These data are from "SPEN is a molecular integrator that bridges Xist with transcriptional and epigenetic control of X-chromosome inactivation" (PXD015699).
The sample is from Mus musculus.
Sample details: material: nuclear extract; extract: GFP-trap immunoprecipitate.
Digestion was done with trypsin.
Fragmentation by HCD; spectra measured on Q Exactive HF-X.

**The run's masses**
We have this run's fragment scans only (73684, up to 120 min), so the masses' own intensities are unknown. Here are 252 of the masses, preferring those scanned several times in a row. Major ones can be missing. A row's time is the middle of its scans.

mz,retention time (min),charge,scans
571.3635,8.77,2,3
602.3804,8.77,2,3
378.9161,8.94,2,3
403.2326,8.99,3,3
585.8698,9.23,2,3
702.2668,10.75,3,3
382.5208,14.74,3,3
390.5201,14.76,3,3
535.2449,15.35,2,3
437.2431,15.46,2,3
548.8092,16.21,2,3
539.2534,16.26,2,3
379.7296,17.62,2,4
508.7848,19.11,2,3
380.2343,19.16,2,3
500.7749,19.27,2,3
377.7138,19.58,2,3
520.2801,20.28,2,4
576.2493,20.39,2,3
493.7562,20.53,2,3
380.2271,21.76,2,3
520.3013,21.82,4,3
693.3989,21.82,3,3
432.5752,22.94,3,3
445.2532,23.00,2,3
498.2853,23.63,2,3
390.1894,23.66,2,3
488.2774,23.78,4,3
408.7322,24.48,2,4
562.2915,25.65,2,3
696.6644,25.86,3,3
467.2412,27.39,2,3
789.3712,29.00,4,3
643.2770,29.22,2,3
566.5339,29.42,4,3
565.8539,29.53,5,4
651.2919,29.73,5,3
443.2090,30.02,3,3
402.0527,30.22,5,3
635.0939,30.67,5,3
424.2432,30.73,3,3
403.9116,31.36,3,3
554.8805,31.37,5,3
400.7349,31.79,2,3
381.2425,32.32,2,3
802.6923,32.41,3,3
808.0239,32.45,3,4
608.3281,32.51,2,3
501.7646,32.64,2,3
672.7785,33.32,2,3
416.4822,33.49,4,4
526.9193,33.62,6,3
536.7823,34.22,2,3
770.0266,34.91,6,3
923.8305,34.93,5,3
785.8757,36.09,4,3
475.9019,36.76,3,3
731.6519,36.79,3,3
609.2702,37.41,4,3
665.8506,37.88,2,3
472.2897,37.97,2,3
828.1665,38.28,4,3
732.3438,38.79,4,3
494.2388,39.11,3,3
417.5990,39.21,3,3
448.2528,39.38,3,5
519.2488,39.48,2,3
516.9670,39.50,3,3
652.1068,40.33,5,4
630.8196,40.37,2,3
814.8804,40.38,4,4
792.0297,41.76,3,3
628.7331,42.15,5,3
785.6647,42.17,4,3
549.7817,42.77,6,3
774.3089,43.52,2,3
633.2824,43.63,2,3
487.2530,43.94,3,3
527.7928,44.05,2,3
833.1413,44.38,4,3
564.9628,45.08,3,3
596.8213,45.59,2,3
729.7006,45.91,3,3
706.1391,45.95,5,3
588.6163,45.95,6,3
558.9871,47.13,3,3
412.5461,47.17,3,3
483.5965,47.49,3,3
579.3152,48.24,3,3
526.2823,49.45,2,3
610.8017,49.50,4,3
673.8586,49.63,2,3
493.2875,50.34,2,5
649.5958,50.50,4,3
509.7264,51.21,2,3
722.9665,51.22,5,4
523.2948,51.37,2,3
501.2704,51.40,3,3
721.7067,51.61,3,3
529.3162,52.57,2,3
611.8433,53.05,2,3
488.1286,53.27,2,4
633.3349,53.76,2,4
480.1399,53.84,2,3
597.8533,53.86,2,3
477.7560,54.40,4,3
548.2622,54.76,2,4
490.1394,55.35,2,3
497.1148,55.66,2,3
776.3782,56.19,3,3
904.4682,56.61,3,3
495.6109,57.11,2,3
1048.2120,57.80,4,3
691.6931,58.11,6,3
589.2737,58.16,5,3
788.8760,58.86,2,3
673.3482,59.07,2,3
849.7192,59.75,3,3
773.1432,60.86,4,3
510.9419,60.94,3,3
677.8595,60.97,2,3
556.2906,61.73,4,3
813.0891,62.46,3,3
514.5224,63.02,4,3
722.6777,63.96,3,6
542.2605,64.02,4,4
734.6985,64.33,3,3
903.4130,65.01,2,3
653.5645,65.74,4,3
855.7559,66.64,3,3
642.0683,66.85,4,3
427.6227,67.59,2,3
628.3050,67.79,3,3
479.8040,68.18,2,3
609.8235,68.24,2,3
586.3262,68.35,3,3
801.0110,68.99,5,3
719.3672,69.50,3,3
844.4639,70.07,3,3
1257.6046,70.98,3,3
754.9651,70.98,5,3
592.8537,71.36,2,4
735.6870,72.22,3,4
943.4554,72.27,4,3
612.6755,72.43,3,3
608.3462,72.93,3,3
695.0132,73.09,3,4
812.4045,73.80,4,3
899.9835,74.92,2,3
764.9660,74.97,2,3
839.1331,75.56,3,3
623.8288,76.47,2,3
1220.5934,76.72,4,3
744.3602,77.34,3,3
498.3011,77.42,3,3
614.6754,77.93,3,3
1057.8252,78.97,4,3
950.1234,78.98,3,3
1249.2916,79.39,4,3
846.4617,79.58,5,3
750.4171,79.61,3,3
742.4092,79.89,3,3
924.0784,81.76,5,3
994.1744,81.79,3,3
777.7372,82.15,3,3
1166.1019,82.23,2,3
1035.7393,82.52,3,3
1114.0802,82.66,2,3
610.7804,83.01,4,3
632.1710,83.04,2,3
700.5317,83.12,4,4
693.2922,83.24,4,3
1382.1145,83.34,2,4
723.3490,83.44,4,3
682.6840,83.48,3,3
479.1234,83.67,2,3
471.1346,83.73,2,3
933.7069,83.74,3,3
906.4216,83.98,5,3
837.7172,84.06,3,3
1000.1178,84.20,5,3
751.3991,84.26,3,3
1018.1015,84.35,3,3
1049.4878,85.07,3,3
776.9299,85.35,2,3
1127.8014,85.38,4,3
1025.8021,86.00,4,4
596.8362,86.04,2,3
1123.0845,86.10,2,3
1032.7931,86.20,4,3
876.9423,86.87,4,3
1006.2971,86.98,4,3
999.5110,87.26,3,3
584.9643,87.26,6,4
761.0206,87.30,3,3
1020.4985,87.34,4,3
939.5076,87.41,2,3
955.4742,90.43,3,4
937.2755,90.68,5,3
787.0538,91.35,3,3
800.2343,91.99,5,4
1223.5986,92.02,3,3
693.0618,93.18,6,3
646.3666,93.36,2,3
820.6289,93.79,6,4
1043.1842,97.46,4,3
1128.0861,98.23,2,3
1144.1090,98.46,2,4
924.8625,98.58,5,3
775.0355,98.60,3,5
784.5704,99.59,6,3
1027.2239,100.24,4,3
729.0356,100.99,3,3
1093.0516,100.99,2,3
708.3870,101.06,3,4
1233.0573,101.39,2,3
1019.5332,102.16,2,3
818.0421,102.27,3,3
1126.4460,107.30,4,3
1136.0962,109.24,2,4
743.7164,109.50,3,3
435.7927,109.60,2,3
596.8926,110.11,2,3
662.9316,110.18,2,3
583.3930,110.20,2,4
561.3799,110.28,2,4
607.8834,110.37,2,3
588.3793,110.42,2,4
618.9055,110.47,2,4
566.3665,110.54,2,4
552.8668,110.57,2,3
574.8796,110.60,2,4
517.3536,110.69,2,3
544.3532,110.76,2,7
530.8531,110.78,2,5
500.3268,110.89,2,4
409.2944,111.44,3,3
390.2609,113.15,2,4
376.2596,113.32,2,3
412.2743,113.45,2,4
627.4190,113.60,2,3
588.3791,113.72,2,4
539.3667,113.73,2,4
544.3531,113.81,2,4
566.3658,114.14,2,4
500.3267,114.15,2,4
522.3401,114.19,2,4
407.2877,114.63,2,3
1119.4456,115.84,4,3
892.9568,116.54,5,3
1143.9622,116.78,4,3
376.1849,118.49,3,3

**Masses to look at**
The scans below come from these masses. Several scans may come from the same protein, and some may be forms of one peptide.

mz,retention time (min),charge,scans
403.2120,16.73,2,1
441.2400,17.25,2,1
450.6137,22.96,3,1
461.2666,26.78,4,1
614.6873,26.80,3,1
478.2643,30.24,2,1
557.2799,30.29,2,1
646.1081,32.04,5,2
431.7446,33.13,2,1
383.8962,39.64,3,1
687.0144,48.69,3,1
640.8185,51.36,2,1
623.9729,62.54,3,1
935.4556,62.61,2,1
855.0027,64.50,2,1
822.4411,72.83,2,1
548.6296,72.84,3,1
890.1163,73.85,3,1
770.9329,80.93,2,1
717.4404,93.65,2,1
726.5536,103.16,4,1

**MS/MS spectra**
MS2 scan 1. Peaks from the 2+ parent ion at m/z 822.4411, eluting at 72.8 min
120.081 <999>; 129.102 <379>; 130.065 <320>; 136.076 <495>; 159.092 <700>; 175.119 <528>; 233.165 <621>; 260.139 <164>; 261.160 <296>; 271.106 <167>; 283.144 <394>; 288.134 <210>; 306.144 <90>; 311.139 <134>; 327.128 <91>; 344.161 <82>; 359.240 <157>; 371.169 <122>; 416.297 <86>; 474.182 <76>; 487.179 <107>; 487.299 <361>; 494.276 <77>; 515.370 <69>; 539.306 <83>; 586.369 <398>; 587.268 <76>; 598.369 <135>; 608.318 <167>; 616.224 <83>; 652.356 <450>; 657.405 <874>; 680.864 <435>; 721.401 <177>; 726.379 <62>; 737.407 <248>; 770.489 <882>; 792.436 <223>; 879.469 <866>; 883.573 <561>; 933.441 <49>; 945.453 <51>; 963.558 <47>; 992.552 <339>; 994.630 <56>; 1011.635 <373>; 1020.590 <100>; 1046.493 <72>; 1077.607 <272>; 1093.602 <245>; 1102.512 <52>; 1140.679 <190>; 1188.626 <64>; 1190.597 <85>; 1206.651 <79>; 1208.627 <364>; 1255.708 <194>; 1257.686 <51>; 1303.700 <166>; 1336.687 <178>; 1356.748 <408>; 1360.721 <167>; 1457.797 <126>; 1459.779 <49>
Peak annotations: y1 +R (175.119), y3 +AI (359.240), y4 +Q (487.299), y5 +V (586.369), y6 +A (657.405), y7 +L (770.489), y8 +L (883.573), y9 +Q (1011.635), y10 +E (1140.679), y11 +D (1255.708), y12 +T (1356.748), y13 +T (1457.797), b2 +WT (288.134), b3-H2O (371.169), a2 (260.139), internal TDEQ (474.182), W immonium (159.092)
Possible sequences:
#1 WTTDEQLLAVQAIR - 0.99
Source protein: REST corepressor 2 (Rcor2, Q8C796)

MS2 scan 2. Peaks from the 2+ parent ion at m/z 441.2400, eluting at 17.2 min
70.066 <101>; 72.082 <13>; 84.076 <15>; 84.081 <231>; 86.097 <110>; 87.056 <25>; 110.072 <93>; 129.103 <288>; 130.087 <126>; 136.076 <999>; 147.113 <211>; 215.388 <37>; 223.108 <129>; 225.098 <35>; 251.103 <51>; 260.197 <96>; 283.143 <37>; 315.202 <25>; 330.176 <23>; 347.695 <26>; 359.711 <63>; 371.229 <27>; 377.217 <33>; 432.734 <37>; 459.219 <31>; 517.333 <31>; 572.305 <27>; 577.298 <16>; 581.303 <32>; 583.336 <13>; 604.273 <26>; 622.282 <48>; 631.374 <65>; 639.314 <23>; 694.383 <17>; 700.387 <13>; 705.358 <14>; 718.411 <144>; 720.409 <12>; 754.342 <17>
Peak annotations: y1 +K (147.113), y2 +L (260.197), y4 +KE (517.333), y5 +N (631.374), y6 +S (718.411), y6++ (359.711), b2 +YS (251.103), b5 +NKE (622.282), y1-H2O (129.103), y1-NH3 (130.087), y3-H2O (371.229), b5-H2O (604.273), a2 (223.108), internal SNK (330.176), internal SNKE (459.219), K-NH3 immonium (84.081), L/I immonium (86.097), N immonium (87.056), Y immonium (136.076)
Possible sequences:
#1 YSNKELK - 0.99
Source protein: REST corepressor 2 (Rcor2, Q8C796)

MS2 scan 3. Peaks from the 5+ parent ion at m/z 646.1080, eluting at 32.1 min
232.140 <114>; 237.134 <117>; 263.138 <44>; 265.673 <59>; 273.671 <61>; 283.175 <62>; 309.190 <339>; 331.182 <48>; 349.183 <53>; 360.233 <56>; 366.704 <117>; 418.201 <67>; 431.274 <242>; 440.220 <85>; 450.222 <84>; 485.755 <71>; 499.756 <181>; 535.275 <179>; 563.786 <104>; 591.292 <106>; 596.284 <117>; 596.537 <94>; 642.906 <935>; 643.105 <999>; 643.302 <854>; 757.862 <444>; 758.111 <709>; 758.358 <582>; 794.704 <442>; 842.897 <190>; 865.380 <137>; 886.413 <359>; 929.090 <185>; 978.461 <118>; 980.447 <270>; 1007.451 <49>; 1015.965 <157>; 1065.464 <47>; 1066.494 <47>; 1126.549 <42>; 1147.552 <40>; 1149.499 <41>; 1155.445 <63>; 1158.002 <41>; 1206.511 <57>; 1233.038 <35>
Peak annotations: none made
Possible sequences: none found

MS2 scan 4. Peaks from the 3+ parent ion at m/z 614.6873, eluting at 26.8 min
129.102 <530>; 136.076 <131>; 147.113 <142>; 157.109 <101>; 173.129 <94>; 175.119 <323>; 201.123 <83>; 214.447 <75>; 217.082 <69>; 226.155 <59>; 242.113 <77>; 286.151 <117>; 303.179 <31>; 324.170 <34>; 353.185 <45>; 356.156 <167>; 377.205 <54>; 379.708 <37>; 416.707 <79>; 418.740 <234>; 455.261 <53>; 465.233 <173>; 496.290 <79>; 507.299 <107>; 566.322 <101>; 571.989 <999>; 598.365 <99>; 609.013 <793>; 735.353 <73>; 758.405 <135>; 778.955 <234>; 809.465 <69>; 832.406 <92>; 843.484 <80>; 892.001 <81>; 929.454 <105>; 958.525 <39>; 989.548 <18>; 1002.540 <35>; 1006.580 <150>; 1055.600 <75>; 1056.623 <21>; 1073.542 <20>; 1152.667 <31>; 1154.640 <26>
Peak annotations: y1 +K (147.113), y5 (455.261), y10 (1006.580), y15++ (778.955), y16++ +E (843.484), b2 +RE (286.151), b4 +PL (496.290), b7++ +PSR (418.740), y1-H2O (129.102), y10-NH3 (989.548), prec-NH3+++ (609.013)
Possible sequences:
#1 REPLPSRPLNARPGPGK - 0.90
Source protein: REST corepressor 2 (Rcor2, Q8C796)

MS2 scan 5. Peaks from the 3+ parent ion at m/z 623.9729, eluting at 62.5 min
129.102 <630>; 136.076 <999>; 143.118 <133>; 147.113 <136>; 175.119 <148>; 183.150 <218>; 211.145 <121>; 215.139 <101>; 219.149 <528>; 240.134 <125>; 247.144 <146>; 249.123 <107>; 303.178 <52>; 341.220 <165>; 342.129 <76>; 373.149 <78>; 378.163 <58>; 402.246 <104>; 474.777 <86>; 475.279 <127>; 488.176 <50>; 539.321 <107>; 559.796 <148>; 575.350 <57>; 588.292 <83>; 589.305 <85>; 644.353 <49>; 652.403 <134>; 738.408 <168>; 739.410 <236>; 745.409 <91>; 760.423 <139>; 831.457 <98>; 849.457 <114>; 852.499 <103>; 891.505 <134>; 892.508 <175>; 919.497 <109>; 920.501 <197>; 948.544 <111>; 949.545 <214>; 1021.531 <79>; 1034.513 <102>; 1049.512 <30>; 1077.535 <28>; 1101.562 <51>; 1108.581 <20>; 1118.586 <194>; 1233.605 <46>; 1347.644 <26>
Peak annotations: y1 +K (147.113), y7 (760.423), y9 +NF (1021.531), y10 +P (1118.586), y10++ (559.796), y11 +D (1233.605), y12 +N (1347.644), b2 +FV (247.144), y1-H2O (129.102), y10-NH3 (1101.562), a2 (219.149)
Possible sequences:
#1 FVEFNDPNFGDELKAK - 0.90
Source protein: Transformation/transcription domain-associated protein (Trrap, A0A1D5RLL4)

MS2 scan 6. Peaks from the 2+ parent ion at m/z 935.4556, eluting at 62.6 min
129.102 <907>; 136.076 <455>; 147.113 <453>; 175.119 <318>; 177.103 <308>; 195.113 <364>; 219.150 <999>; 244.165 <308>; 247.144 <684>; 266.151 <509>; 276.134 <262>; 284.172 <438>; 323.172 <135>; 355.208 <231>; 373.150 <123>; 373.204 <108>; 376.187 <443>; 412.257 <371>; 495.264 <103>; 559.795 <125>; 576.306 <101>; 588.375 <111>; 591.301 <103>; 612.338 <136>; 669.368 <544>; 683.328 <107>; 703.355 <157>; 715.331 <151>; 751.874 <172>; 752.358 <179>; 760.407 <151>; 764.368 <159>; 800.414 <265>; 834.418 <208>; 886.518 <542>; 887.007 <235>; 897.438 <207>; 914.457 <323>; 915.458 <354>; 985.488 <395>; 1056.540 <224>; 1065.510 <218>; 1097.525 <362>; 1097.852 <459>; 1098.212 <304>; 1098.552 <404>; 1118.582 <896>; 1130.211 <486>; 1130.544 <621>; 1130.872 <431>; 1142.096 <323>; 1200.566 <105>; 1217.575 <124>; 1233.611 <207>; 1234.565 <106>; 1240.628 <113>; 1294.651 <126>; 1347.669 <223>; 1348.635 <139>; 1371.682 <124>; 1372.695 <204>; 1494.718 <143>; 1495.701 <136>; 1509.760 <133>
The same neutral mass as scan 5, at another charge and at about the same time. Shared peaks include that scan's b2, y1, y10, y10++, y11 and y12.
Peak annotations: y1 +K (147.113), y5 (588.375), y10 (1118.582), y10++ (559.795), y11 +D (1233.611), y12 +N (1347.669), y13 +F (1494.718), b2 +FV (247.144), b3 +E (376.187), y1-H2O (129.102), a2 (219.150)
Possible sequences:
#1 FVEFNDPNFGDELKAK - 0.99
Source protein: Transformation/transcription domain-associated protein (Trrap, A0A1D5RLL4)

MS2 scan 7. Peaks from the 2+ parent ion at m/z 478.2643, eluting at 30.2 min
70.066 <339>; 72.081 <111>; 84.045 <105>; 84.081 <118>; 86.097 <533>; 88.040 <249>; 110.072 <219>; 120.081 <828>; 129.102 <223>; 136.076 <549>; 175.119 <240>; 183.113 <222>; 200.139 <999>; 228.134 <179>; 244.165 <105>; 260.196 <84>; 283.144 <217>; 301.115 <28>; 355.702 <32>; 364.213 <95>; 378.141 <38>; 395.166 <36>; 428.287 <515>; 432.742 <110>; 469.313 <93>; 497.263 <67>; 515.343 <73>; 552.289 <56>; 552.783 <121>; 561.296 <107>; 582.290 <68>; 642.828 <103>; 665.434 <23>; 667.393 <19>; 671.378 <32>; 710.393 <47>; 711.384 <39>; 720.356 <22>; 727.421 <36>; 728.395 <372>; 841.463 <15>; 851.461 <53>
Peak annotations: y2 +LK (260.196), y4 +PA (428.287), y6 +QD (671.378), y7 +G (728.395), b2 +NL (228.134), y1-H2O (129.102), y7-H2O (710.393), y7-H2O++ (355.702), a2 (200.139), internal GQD (301.115), P immonium (70.066), Q-NH3 immonium (84.045), K-NH3 immonium (84.081), L/I immonium (86.097), D immonium (88.040)
Possible sequences:
#1 NLGQDPALK - 0.99
Source protein: SKA complex subunit 1 (Ska1, Q9CPV1)

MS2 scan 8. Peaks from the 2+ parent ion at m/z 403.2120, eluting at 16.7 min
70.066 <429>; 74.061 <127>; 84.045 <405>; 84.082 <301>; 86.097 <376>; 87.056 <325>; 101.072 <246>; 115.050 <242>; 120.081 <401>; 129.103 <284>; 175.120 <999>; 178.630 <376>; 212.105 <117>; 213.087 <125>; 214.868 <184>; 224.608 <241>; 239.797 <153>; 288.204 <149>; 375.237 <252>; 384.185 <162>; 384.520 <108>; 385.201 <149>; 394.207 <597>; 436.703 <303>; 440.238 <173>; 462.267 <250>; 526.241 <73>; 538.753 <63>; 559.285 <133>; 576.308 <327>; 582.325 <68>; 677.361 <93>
Peak annotations: y1 +R (175.120), y2 +L (288.204), y3 +S (375.237), y4 +S (462.267), y5 +N (576.308), y6 +T (677.361), y5-NH3 (559.285), b2-H2O (212.105), b2-NH3 (213.087), a1 (101.072), prec-H2O++ (394.207), T immonium (74.061), Q-NH3 immonium (84.045), L/I immonium (86.097), N immonium (87.056)
Possible sequences:
#1 QTNSSLR - 0.99
Source protein: REST corepressor 2 (Rcor2, Q8C796) (or a close relative)

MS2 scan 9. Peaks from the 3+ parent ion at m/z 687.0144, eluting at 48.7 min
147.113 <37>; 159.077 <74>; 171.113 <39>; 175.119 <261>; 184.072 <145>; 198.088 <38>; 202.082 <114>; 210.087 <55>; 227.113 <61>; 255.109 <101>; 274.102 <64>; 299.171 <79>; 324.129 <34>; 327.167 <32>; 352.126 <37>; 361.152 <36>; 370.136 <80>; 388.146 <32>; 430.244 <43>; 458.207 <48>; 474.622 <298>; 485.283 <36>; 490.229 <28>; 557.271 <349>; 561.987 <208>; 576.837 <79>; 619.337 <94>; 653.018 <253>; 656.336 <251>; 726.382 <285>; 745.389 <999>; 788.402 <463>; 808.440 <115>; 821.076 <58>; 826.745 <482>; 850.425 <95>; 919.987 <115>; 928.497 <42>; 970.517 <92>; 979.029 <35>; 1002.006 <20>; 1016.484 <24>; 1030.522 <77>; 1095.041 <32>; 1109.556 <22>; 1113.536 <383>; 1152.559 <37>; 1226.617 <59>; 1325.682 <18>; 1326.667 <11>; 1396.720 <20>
Peak annotations: y1 +R (175.119), y4 +SPA (430.244), y6 +PE (656.336), y9 +ECK (1016.484), y10 +P (1113.536), y10++ (557.271), y11 +I (1226.617), y12 +V (1325.682), y13 +A (1396.720), b9-H2O (928.497), internal QAV (299.171), internal ECK (361.152), internal PECK (458.207)
Possible sequences:
#1 VGTNYQAVIPECKPESPAR - 0.90
Source protein: REST corepressor 2 (Rcor2, Q8C796)

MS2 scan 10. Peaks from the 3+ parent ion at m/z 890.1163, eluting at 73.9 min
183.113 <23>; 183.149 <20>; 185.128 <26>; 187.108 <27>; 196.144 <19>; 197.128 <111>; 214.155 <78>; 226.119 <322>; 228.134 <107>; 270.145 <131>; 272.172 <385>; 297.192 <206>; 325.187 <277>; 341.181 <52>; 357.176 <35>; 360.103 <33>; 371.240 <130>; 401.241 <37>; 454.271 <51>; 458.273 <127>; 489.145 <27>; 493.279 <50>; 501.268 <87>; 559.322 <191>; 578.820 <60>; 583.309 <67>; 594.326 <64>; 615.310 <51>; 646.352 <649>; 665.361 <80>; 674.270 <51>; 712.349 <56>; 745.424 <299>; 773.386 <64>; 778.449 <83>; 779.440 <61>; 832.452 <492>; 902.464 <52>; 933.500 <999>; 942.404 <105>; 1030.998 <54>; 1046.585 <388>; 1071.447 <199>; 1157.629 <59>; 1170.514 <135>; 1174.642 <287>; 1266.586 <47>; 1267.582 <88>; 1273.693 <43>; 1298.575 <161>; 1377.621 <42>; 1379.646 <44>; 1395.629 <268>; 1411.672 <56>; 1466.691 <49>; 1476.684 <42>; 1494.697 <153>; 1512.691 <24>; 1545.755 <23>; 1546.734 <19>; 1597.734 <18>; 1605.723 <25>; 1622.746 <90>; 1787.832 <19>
Peak annotations: y2 +PR (272.172), y3 +V (371.240), y4 +S (458.273), y5 +T (559.322), y6 +S (646.352), y7 +V (745.424), y8 +S (832.452), y9 +T (933.500), y10 +I (1046.585), y11 +Q (1174.642), b3 +GAP (226.119), b4 +V (325.187), b6 +PA (493.279), b7 +T (594.326), b8 +A (665.361), b9 +L (778.449), b13 (1266.586), b14 +E (1395.629), b15 +V (1494.697), b16 +Q (1622.746), y11-H2O++ (578.820), b14-H2O (1377.621), b15-H2O (1476.684), b16-NH3 (1605.723), a4 (297.192), internal AL (185.128), internal SV (187.108), internal PV (197.128), internal VQ (228.134), internal PAT (270.145), internal PATA (341.181), internal EVQ (357.176), internal EDD (360.103), internal ITSV (401.241), internal EEDD (489.145), internal PATALE (583.309)
Possible sequences:
#1 GAPVPATALEEDDEVQITSVSTSVPR - 0.99
Source protein: REST corepressor 2 (Rcor2, Q8C796)

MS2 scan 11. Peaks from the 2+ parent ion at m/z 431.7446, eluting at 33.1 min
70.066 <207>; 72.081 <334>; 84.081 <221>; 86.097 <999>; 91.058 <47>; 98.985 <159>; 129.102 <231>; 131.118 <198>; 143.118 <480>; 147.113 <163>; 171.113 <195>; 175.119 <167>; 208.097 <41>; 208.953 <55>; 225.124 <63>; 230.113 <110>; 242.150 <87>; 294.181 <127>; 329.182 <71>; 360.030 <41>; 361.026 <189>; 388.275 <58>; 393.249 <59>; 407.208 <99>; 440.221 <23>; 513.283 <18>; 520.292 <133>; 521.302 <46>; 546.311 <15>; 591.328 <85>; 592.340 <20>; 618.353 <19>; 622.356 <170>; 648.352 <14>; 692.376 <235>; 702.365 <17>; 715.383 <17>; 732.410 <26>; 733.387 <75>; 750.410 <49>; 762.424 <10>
Peak annotations: y1 +R (175.119), y3 +MT (407.208), y4 +I (520.292), y5 +A (591.328), y6 +T (692.376), b2 +AV (171.113), a2 (143.118), V immonium (72.081), L/I immonium (86.097)
Possible sequences:
#1 AVTAIMTR - 0.99
Source protein: Transformation/transcription domain-associated protein (Trrap, A0A1D5RLL4)

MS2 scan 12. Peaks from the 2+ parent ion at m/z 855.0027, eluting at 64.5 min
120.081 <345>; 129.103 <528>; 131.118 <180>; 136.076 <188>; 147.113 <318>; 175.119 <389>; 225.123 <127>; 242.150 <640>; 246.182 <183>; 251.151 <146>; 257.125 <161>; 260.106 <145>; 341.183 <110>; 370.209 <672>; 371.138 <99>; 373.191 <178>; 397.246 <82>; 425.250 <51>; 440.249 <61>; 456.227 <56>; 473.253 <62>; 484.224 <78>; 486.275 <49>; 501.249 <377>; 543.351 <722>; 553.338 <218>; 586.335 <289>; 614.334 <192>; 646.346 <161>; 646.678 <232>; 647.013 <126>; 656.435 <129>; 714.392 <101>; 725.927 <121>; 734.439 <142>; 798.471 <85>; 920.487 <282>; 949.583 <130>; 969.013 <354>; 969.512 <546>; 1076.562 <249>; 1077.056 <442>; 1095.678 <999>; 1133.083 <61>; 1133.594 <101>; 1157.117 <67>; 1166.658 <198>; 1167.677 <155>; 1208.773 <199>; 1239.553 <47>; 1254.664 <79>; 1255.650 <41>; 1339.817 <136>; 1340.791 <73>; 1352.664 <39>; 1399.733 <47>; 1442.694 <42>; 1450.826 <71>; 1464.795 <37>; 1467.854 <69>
Peak annotations: y1 +K (147.113), y2 +V (246.182), y5 +PSL (543.351), y6 +I (656.435), y10 (1095.678), y11 +L (1208.773), y13 +QM (1467.854), y13++ (734.439), y14++ +Q (798.471), b2 +IQ (242.150), b3 +Q (370.209), b4 +M (501.249), b5 +L (614.334), b10 (1166.658), y1-H2O (129.103), y13-NH3 (1450.826), y13-NH3++ (725.927), b2-NH3 (225.123), b4-NH3 (484.224), a4 (473.253), a5 (586.335), internal QQ (257.125), internal QM (260.106), internal PDK (341.183), internal QML (373.191), internal VIPS (397.246), internal PDKV (440.249), internal PDKVI (553.338)
Possible sequences:
#1 IQQMLPDKVIPSLVK - 0.99
Source protein: REST corepressor 2 (Rcor2, Q8C796)

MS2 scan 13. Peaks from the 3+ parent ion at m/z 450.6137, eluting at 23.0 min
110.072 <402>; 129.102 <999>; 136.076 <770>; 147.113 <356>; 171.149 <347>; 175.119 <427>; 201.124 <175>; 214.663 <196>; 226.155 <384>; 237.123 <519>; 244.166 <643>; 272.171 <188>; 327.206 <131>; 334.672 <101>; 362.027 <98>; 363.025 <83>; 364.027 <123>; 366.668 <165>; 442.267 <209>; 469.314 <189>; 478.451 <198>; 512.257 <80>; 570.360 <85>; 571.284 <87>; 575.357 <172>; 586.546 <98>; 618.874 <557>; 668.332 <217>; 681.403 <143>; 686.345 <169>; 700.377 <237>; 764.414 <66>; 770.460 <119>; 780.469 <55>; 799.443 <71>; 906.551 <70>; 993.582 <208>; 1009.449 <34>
Peak annotations: y1 +K (147.113), y2 +P (244.166), y4 +PK (469.314), y5 +T (570.360), y10++ (575.357), y11++ +S (618.874), b2 +LS (201.124), b6 (681.403), b7 +V (780.469), y1-H2O (129.102), y2-H2O (226.155)
Possible sequences:
#1 LSQRPVVTPKPK - 0.99
Source protein: Methylcytosine dioxygenase TET1 (Tet1, Q3URK3)

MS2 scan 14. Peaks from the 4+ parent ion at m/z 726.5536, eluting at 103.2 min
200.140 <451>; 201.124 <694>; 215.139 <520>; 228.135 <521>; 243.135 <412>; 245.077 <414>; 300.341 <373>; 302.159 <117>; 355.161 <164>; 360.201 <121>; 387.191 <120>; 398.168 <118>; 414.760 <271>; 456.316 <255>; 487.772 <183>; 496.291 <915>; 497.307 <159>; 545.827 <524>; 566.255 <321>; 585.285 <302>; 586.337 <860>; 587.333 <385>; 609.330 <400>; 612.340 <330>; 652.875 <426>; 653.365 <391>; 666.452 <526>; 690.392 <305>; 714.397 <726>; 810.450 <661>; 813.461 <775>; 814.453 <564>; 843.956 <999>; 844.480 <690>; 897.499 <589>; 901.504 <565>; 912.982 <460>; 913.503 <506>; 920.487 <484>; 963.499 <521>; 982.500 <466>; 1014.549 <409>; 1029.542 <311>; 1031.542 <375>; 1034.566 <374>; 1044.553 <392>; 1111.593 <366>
Peak annotations: none made
Possible sequences: not identified

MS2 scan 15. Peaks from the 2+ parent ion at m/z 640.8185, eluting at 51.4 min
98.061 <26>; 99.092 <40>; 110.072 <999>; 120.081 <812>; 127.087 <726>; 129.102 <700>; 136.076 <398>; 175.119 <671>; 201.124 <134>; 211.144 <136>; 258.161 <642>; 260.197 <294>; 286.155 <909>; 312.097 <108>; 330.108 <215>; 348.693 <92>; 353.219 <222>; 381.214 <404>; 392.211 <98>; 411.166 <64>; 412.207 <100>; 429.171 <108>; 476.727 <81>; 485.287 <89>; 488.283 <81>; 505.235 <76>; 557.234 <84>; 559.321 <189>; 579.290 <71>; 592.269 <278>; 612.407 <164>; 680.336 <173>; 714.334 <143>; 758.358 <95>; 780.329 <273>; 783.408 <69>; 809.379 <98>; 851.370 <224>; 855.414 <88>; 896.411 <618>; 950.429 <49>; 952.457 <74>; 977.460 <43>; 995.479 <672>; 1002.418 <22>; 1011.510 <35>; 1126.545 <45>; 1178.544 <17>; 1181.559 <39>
Peak annotations: y1 +R (175.119), y4 +FQE (579.290), y5 +T (680.336), y6 +E (809.379), y7 +S (896.411), y8 +V (995.479), y9 +W (1181.559), b2 +VW (286.155), a2 (258.161), F immonium (120.081)
Possible sequences:
#1 VWVSETFQER - 0.99
Source protein: Transformation/transcription domain-associated protein (Trrap, A0A1D5RLL4)

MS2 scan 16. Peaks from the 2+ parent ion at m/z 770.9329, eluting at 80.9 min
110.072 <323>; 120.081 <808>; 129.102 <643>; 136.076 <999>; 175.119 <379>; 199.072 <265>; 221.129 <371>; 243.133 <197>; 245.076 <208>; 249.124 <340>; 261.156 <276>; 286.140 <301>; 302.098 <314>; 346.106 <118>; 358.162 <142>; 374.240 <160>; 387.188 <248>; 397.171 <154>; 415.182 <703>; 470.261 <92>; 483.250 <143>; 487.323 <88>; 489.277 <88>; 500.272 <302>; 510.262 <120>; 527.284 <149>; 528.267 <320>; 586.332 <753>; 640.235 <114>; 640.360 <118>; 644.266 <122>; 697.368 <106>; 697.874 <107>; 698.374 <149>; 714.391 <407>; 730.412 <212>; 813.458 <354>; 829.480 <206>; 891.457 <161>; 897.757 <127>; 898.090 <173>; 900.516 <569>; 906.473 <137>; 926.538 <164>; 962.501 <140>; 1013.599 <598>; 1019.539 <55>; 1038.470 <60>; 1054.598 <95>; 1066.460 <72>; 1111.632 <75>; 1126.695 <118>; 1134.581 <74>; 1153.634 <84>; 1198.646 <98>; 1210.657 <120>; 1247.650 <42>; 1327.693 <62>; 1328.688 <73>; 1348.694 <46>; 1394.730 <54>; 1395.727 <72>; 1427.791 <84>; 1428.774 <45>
Peak annotations: y2 +NK (261.156), y3 +L (374.240), y4 +L (487.323), y6 +NE (730.412), y7 +V (829.480), y8 +A (900.516), y9 +I (1013.599), y13++ (714.391), b3 +IGD (286.140), b4 +E (415.182), b5 +I (528.267), y1-H2O (129.102), b4-H2O (397.171), b5-H2O (510.262), a4 (387.188), a5 (500.272), internal GDE (302.098), internal DEI (358.162), internal NELL (470.261)
Possible sequences:
#1 IGDEIIAVNELLNK - 0.99
Source protein: SKA complex subunit 1 (Ska1, Q9CPV1)

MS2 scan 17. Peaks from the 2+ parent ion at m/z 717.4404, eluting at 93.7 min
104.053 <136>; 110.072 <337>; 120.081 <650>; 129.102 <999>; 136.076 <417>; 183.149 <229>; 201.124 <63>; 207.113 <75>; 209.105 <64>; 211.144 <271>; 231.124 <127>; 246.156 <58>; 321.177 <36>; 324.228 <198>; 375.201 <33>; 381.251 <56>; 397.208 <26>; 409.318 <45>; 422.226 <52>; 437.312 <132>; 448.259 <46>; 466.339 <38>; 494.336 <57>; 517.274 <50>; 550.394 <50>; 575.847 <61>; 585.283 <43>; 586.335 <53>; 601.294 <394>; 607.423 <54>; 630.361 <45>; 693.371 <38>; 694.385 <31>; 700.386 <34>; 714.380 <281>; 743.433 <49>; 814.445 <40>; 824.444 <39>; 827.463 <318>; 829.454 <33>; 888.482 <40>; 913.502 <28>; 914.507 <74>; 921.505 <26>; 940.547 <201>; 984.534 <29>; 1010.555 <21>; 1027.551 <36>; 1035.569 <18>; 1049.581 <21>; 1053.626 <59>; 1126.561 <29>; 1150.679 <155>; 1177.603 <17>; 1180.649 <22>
Peak annotations: y2 +AR (246.156), y3 +E (375.201), y5 +PE (601.294), y6 +L (714.380), y7 +L (827.463), y8 +L (940.547), y9 +L (1053.626), y10 +P (1150.679), y10++ (575.847), b4 (381.251), b5 +L (494.336), b6 +L (607.423), a5 (466.339), internal LPL (324.228), internal LPLL (437.312), internal PLLLL (550.394)
Possible sequences:
#1 LGLPLLLLPEEAR - 0.99
Source protein: tRNA-splicing endonuclease subunit Sen34 (Tsen34, Q8BMZ5)

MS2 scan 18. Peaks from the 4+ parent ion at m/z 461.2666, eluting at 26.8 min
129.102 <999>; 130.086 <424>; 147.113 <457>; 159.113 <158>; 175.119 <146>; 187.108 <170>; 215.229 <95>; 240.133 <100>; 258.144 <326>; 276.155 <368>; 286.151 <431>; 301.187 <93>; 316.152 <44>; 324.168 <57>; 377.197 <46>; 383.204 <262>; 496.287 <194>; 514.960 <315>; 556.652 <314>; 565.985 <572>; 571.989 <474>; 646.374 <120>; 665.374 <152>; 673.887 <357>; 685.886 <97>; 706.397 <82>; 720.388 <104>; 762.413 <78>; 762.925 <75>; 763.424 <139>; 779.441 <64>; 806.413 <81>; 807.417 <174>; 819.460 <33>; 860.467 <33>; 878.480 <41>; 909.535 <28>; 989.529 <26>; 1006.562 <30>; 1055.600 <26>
The same neutral mass as scan 4, at another charge and at about the same time. The peaks in common include that scan's b2, b4 and y1.
Peak annotations: y1 +K (147.113), y3 +PG (301.187), y9 (909.535), y13++ (673.887), b2 +RE (286.151), b3 +P (383.204), b4 +L (496.287), b16+++ (565.985), y1-H2O (129.102), y1-NH3 (130.086), y2-NH3 (187.108), y7-NH3 (665.374), b4-NH3++ (240.133), b12-NH3++ (685.886), b14-NH3++ (762.925)
Possible sequences:
#1 REPLPSRPLNARPGPGK - 0.90
Source protein: REST corepressor 2 (Rcor2, Q8C796)

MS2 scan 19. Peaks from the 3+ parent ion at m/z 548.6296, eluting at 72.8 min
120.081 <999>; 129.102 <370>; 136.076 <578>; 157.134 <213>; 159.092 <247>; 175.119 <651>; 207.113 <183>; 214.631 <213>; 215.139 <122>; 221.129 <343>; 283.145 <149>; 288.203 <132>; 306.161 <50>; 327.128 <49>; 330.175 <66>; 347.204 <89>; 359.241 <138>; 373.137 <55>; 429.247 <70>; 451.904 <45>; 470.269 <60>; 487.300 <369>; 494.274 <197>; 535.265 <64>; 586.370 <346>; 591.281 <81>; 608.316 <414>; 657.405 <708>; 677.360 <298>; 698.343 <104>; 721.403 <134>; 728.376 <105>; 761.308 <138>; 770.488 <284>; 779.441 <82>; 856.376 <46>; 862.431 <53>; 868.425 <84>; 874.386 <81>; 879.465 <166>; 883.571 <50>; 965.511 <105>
The same neutral mass as scan 1, in a different charge state and at about the same time. The peaks in common include scan 1's y1, y3, y4, y5, y6, y7 and y8.
Peak annotations: y1 +R (175.119), y2 +I (288.203), y3 +A (359.241), y4 +Q (487.300), y5 +V (586.370), y6 +A (657.405), y7 +L (770.488), y8 +L (883.571), b6 (761.308), b7 +L (874.386), y4-NH3 (470.269), b7-H2O (856.376), internal DEQ (373.137), W immonium (159.092)
Possible sequences:
#1 WTTDEQLLAVQAIR - 0.99
Source protein: REST corepressor 2 (Rcor2, Q8C796)
Likely also present: FYQDTISALNFTAR (3+), giving y3 (347.204), y4 (494.274), y5 (608.316), y6 (721.403), y8 (879.465)

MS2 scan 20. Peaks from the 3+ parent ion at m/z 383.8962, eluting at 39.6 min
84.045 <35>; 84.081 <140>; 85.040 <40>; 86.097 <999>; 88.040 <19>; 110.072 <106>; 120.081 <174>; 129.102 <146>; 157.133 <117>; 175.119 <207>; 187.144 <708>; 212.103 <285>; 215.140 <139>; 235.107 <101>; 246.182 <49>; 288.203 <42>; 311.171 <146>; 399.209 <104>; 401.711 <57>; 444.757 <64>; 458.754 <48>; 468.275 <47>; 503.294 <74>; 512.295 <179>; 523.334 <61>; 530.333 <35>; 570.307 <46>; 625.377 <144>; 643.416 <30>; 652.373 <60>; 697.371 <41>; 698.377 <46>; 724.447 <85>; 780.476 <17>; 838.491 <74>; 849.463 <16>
Peak annotations: y1 +R (175.119), y3 +SH (399.209), y4 +I (512.295), y5 +I (625.377), y6 +V (724.447), y8++ +PN (468.275), b2 +TI (215.140), a2 (187.144), internal PN (212.103), internal PNV (311.171), L/I immonium (86.097), H immonium (110.072)
Possible sequences:
#1 TIPNVIISHR - 0.99
Source protein: Transformation/transcription domain-associated protein (Trrap, A0A1D5RLL4)

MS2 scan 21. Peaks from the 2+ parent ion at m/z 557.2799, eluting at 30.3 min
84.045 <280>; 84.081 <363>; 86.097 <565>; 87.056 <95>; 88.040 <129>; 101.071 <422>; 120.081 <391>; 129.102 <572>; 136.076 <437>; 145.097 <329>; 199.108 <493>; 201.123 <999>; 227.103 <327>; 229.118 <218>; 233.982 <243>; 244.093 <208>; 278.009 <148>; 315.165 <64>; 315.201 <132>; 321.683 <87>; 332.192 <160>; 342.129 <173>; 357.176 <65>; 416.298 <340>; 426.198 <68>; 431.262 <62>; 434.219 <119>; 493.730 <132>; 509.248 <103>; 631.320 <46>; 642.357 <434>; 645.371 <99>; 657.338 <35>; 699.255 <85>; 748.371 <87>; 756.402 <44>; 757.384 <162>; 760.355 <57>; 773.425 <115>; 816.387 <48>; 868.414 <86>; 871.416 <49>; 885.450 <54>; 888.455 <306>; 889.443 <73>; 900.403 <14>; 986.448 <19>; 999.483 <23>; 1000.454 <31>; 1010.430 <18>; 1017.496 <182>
Peak annotations: y3 +QGK (332.192), y4 +V (431.262), y6 +PN (642.357), y6++ (321.683), y7 +D (757.384), y8 +Q (885.450), b2 +DL (229.118), b3 +Q (357.176), y1-H2O (129.102), y3-NH3 (315.165), y8-NH3 (868.414), y8-H2O++ (434.219), a1 (88.040), a2 (201.123), internal DPNV (426.198), Q-NH3 immonium (84.045), K-NH3 immonium (84.081), L/I immonium (86.097), N immonium (87.056), Q immonium (101.071)
Possible sequences:
#1 DLQDPNVQGK - 0.99
Source protein: Methylcytosine dioxygenase TET1 (Tet1, Q3URK3)

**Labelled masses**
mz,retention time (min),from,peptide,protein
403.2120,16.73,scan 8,QTNSSLR,Rcor2 (or a close relative)
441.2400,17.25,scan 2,YSNKELK,Rcor2
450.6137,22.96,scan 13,LSQRPVVTPKPK,Tet1
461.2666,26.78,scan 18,REPLPSRPLNARPGPGK,Rcor2
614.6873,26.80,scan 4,REPLPSRPLNARPGPGK,Rcor2
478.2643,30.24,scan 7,NLGQDPALK,Ska1
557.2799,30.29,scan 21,DLQDPNVQGK,Tet1
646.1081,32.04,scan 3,no label,-
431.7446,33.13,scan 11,AVTAIMTR,Trrap
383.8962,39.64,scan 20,TIPNVIISHR,Trrap
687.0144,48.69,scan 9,VGTNYQAVIPECKPESPAR,Rcor2
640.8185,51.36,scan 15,VWVSETFQER,Trrap
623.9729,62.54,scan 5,FVEFNDPNFGDELKAK,Trrap
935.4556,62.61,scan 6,FVEFNDPNFGDELKAK,Trrap
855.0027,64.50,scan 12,IQQMLPDKVIPSLVK,Rcor2
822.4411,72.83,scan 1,WTTDEQLLAVQAIR,Rcor2
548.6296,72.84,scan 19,WTTDEQLLAVQAIR,Rcor2
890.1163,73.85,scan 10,GAPVPATALEEDDEVQITSVSTSVPR,Rcor2
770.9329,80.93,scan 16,IGDEIIAVNELLNK,Ska1
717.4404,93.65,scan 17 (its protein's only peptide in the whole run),LGLPLLLLPEEAR,Tsen34 (rests on one peptide)
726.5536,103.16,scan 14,no label,-

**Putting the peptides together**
- Scans 1, 2, 4, 8, 9, 10, 12, 18 and 19: 7 peptides of REST corepressor 2 (Rcor2, Q8C796). These scans cover residues 48-73, 157-171, 224-240, 303-309, 332-345 and 406-431 of its 523 residues. 1 of the peptides could also come from a close relative.
- Scans 5, 6, 11, 15 and 20: 4 peptides of Transformation/transcription domain-associated protein (Trrap, A0A1D5RLL4). These scans cover residues 998-1007, 1671-1680, 1757-1772 and 3814-3821 of its 3859 residues.
- Scans 7 and 16: 2 peptides of SKA complex subunit 1 (Ska1, Q9CPV1). These scans cover residues 27-35 and 41-54 of its 254 residues.
- Scans 13 and 21: 2 peptides of Methylcytosine dioxygenase TET1 (Tet1, Q3URK3). These scans cover residues 114-125 and 923-932 of its 2039 residues.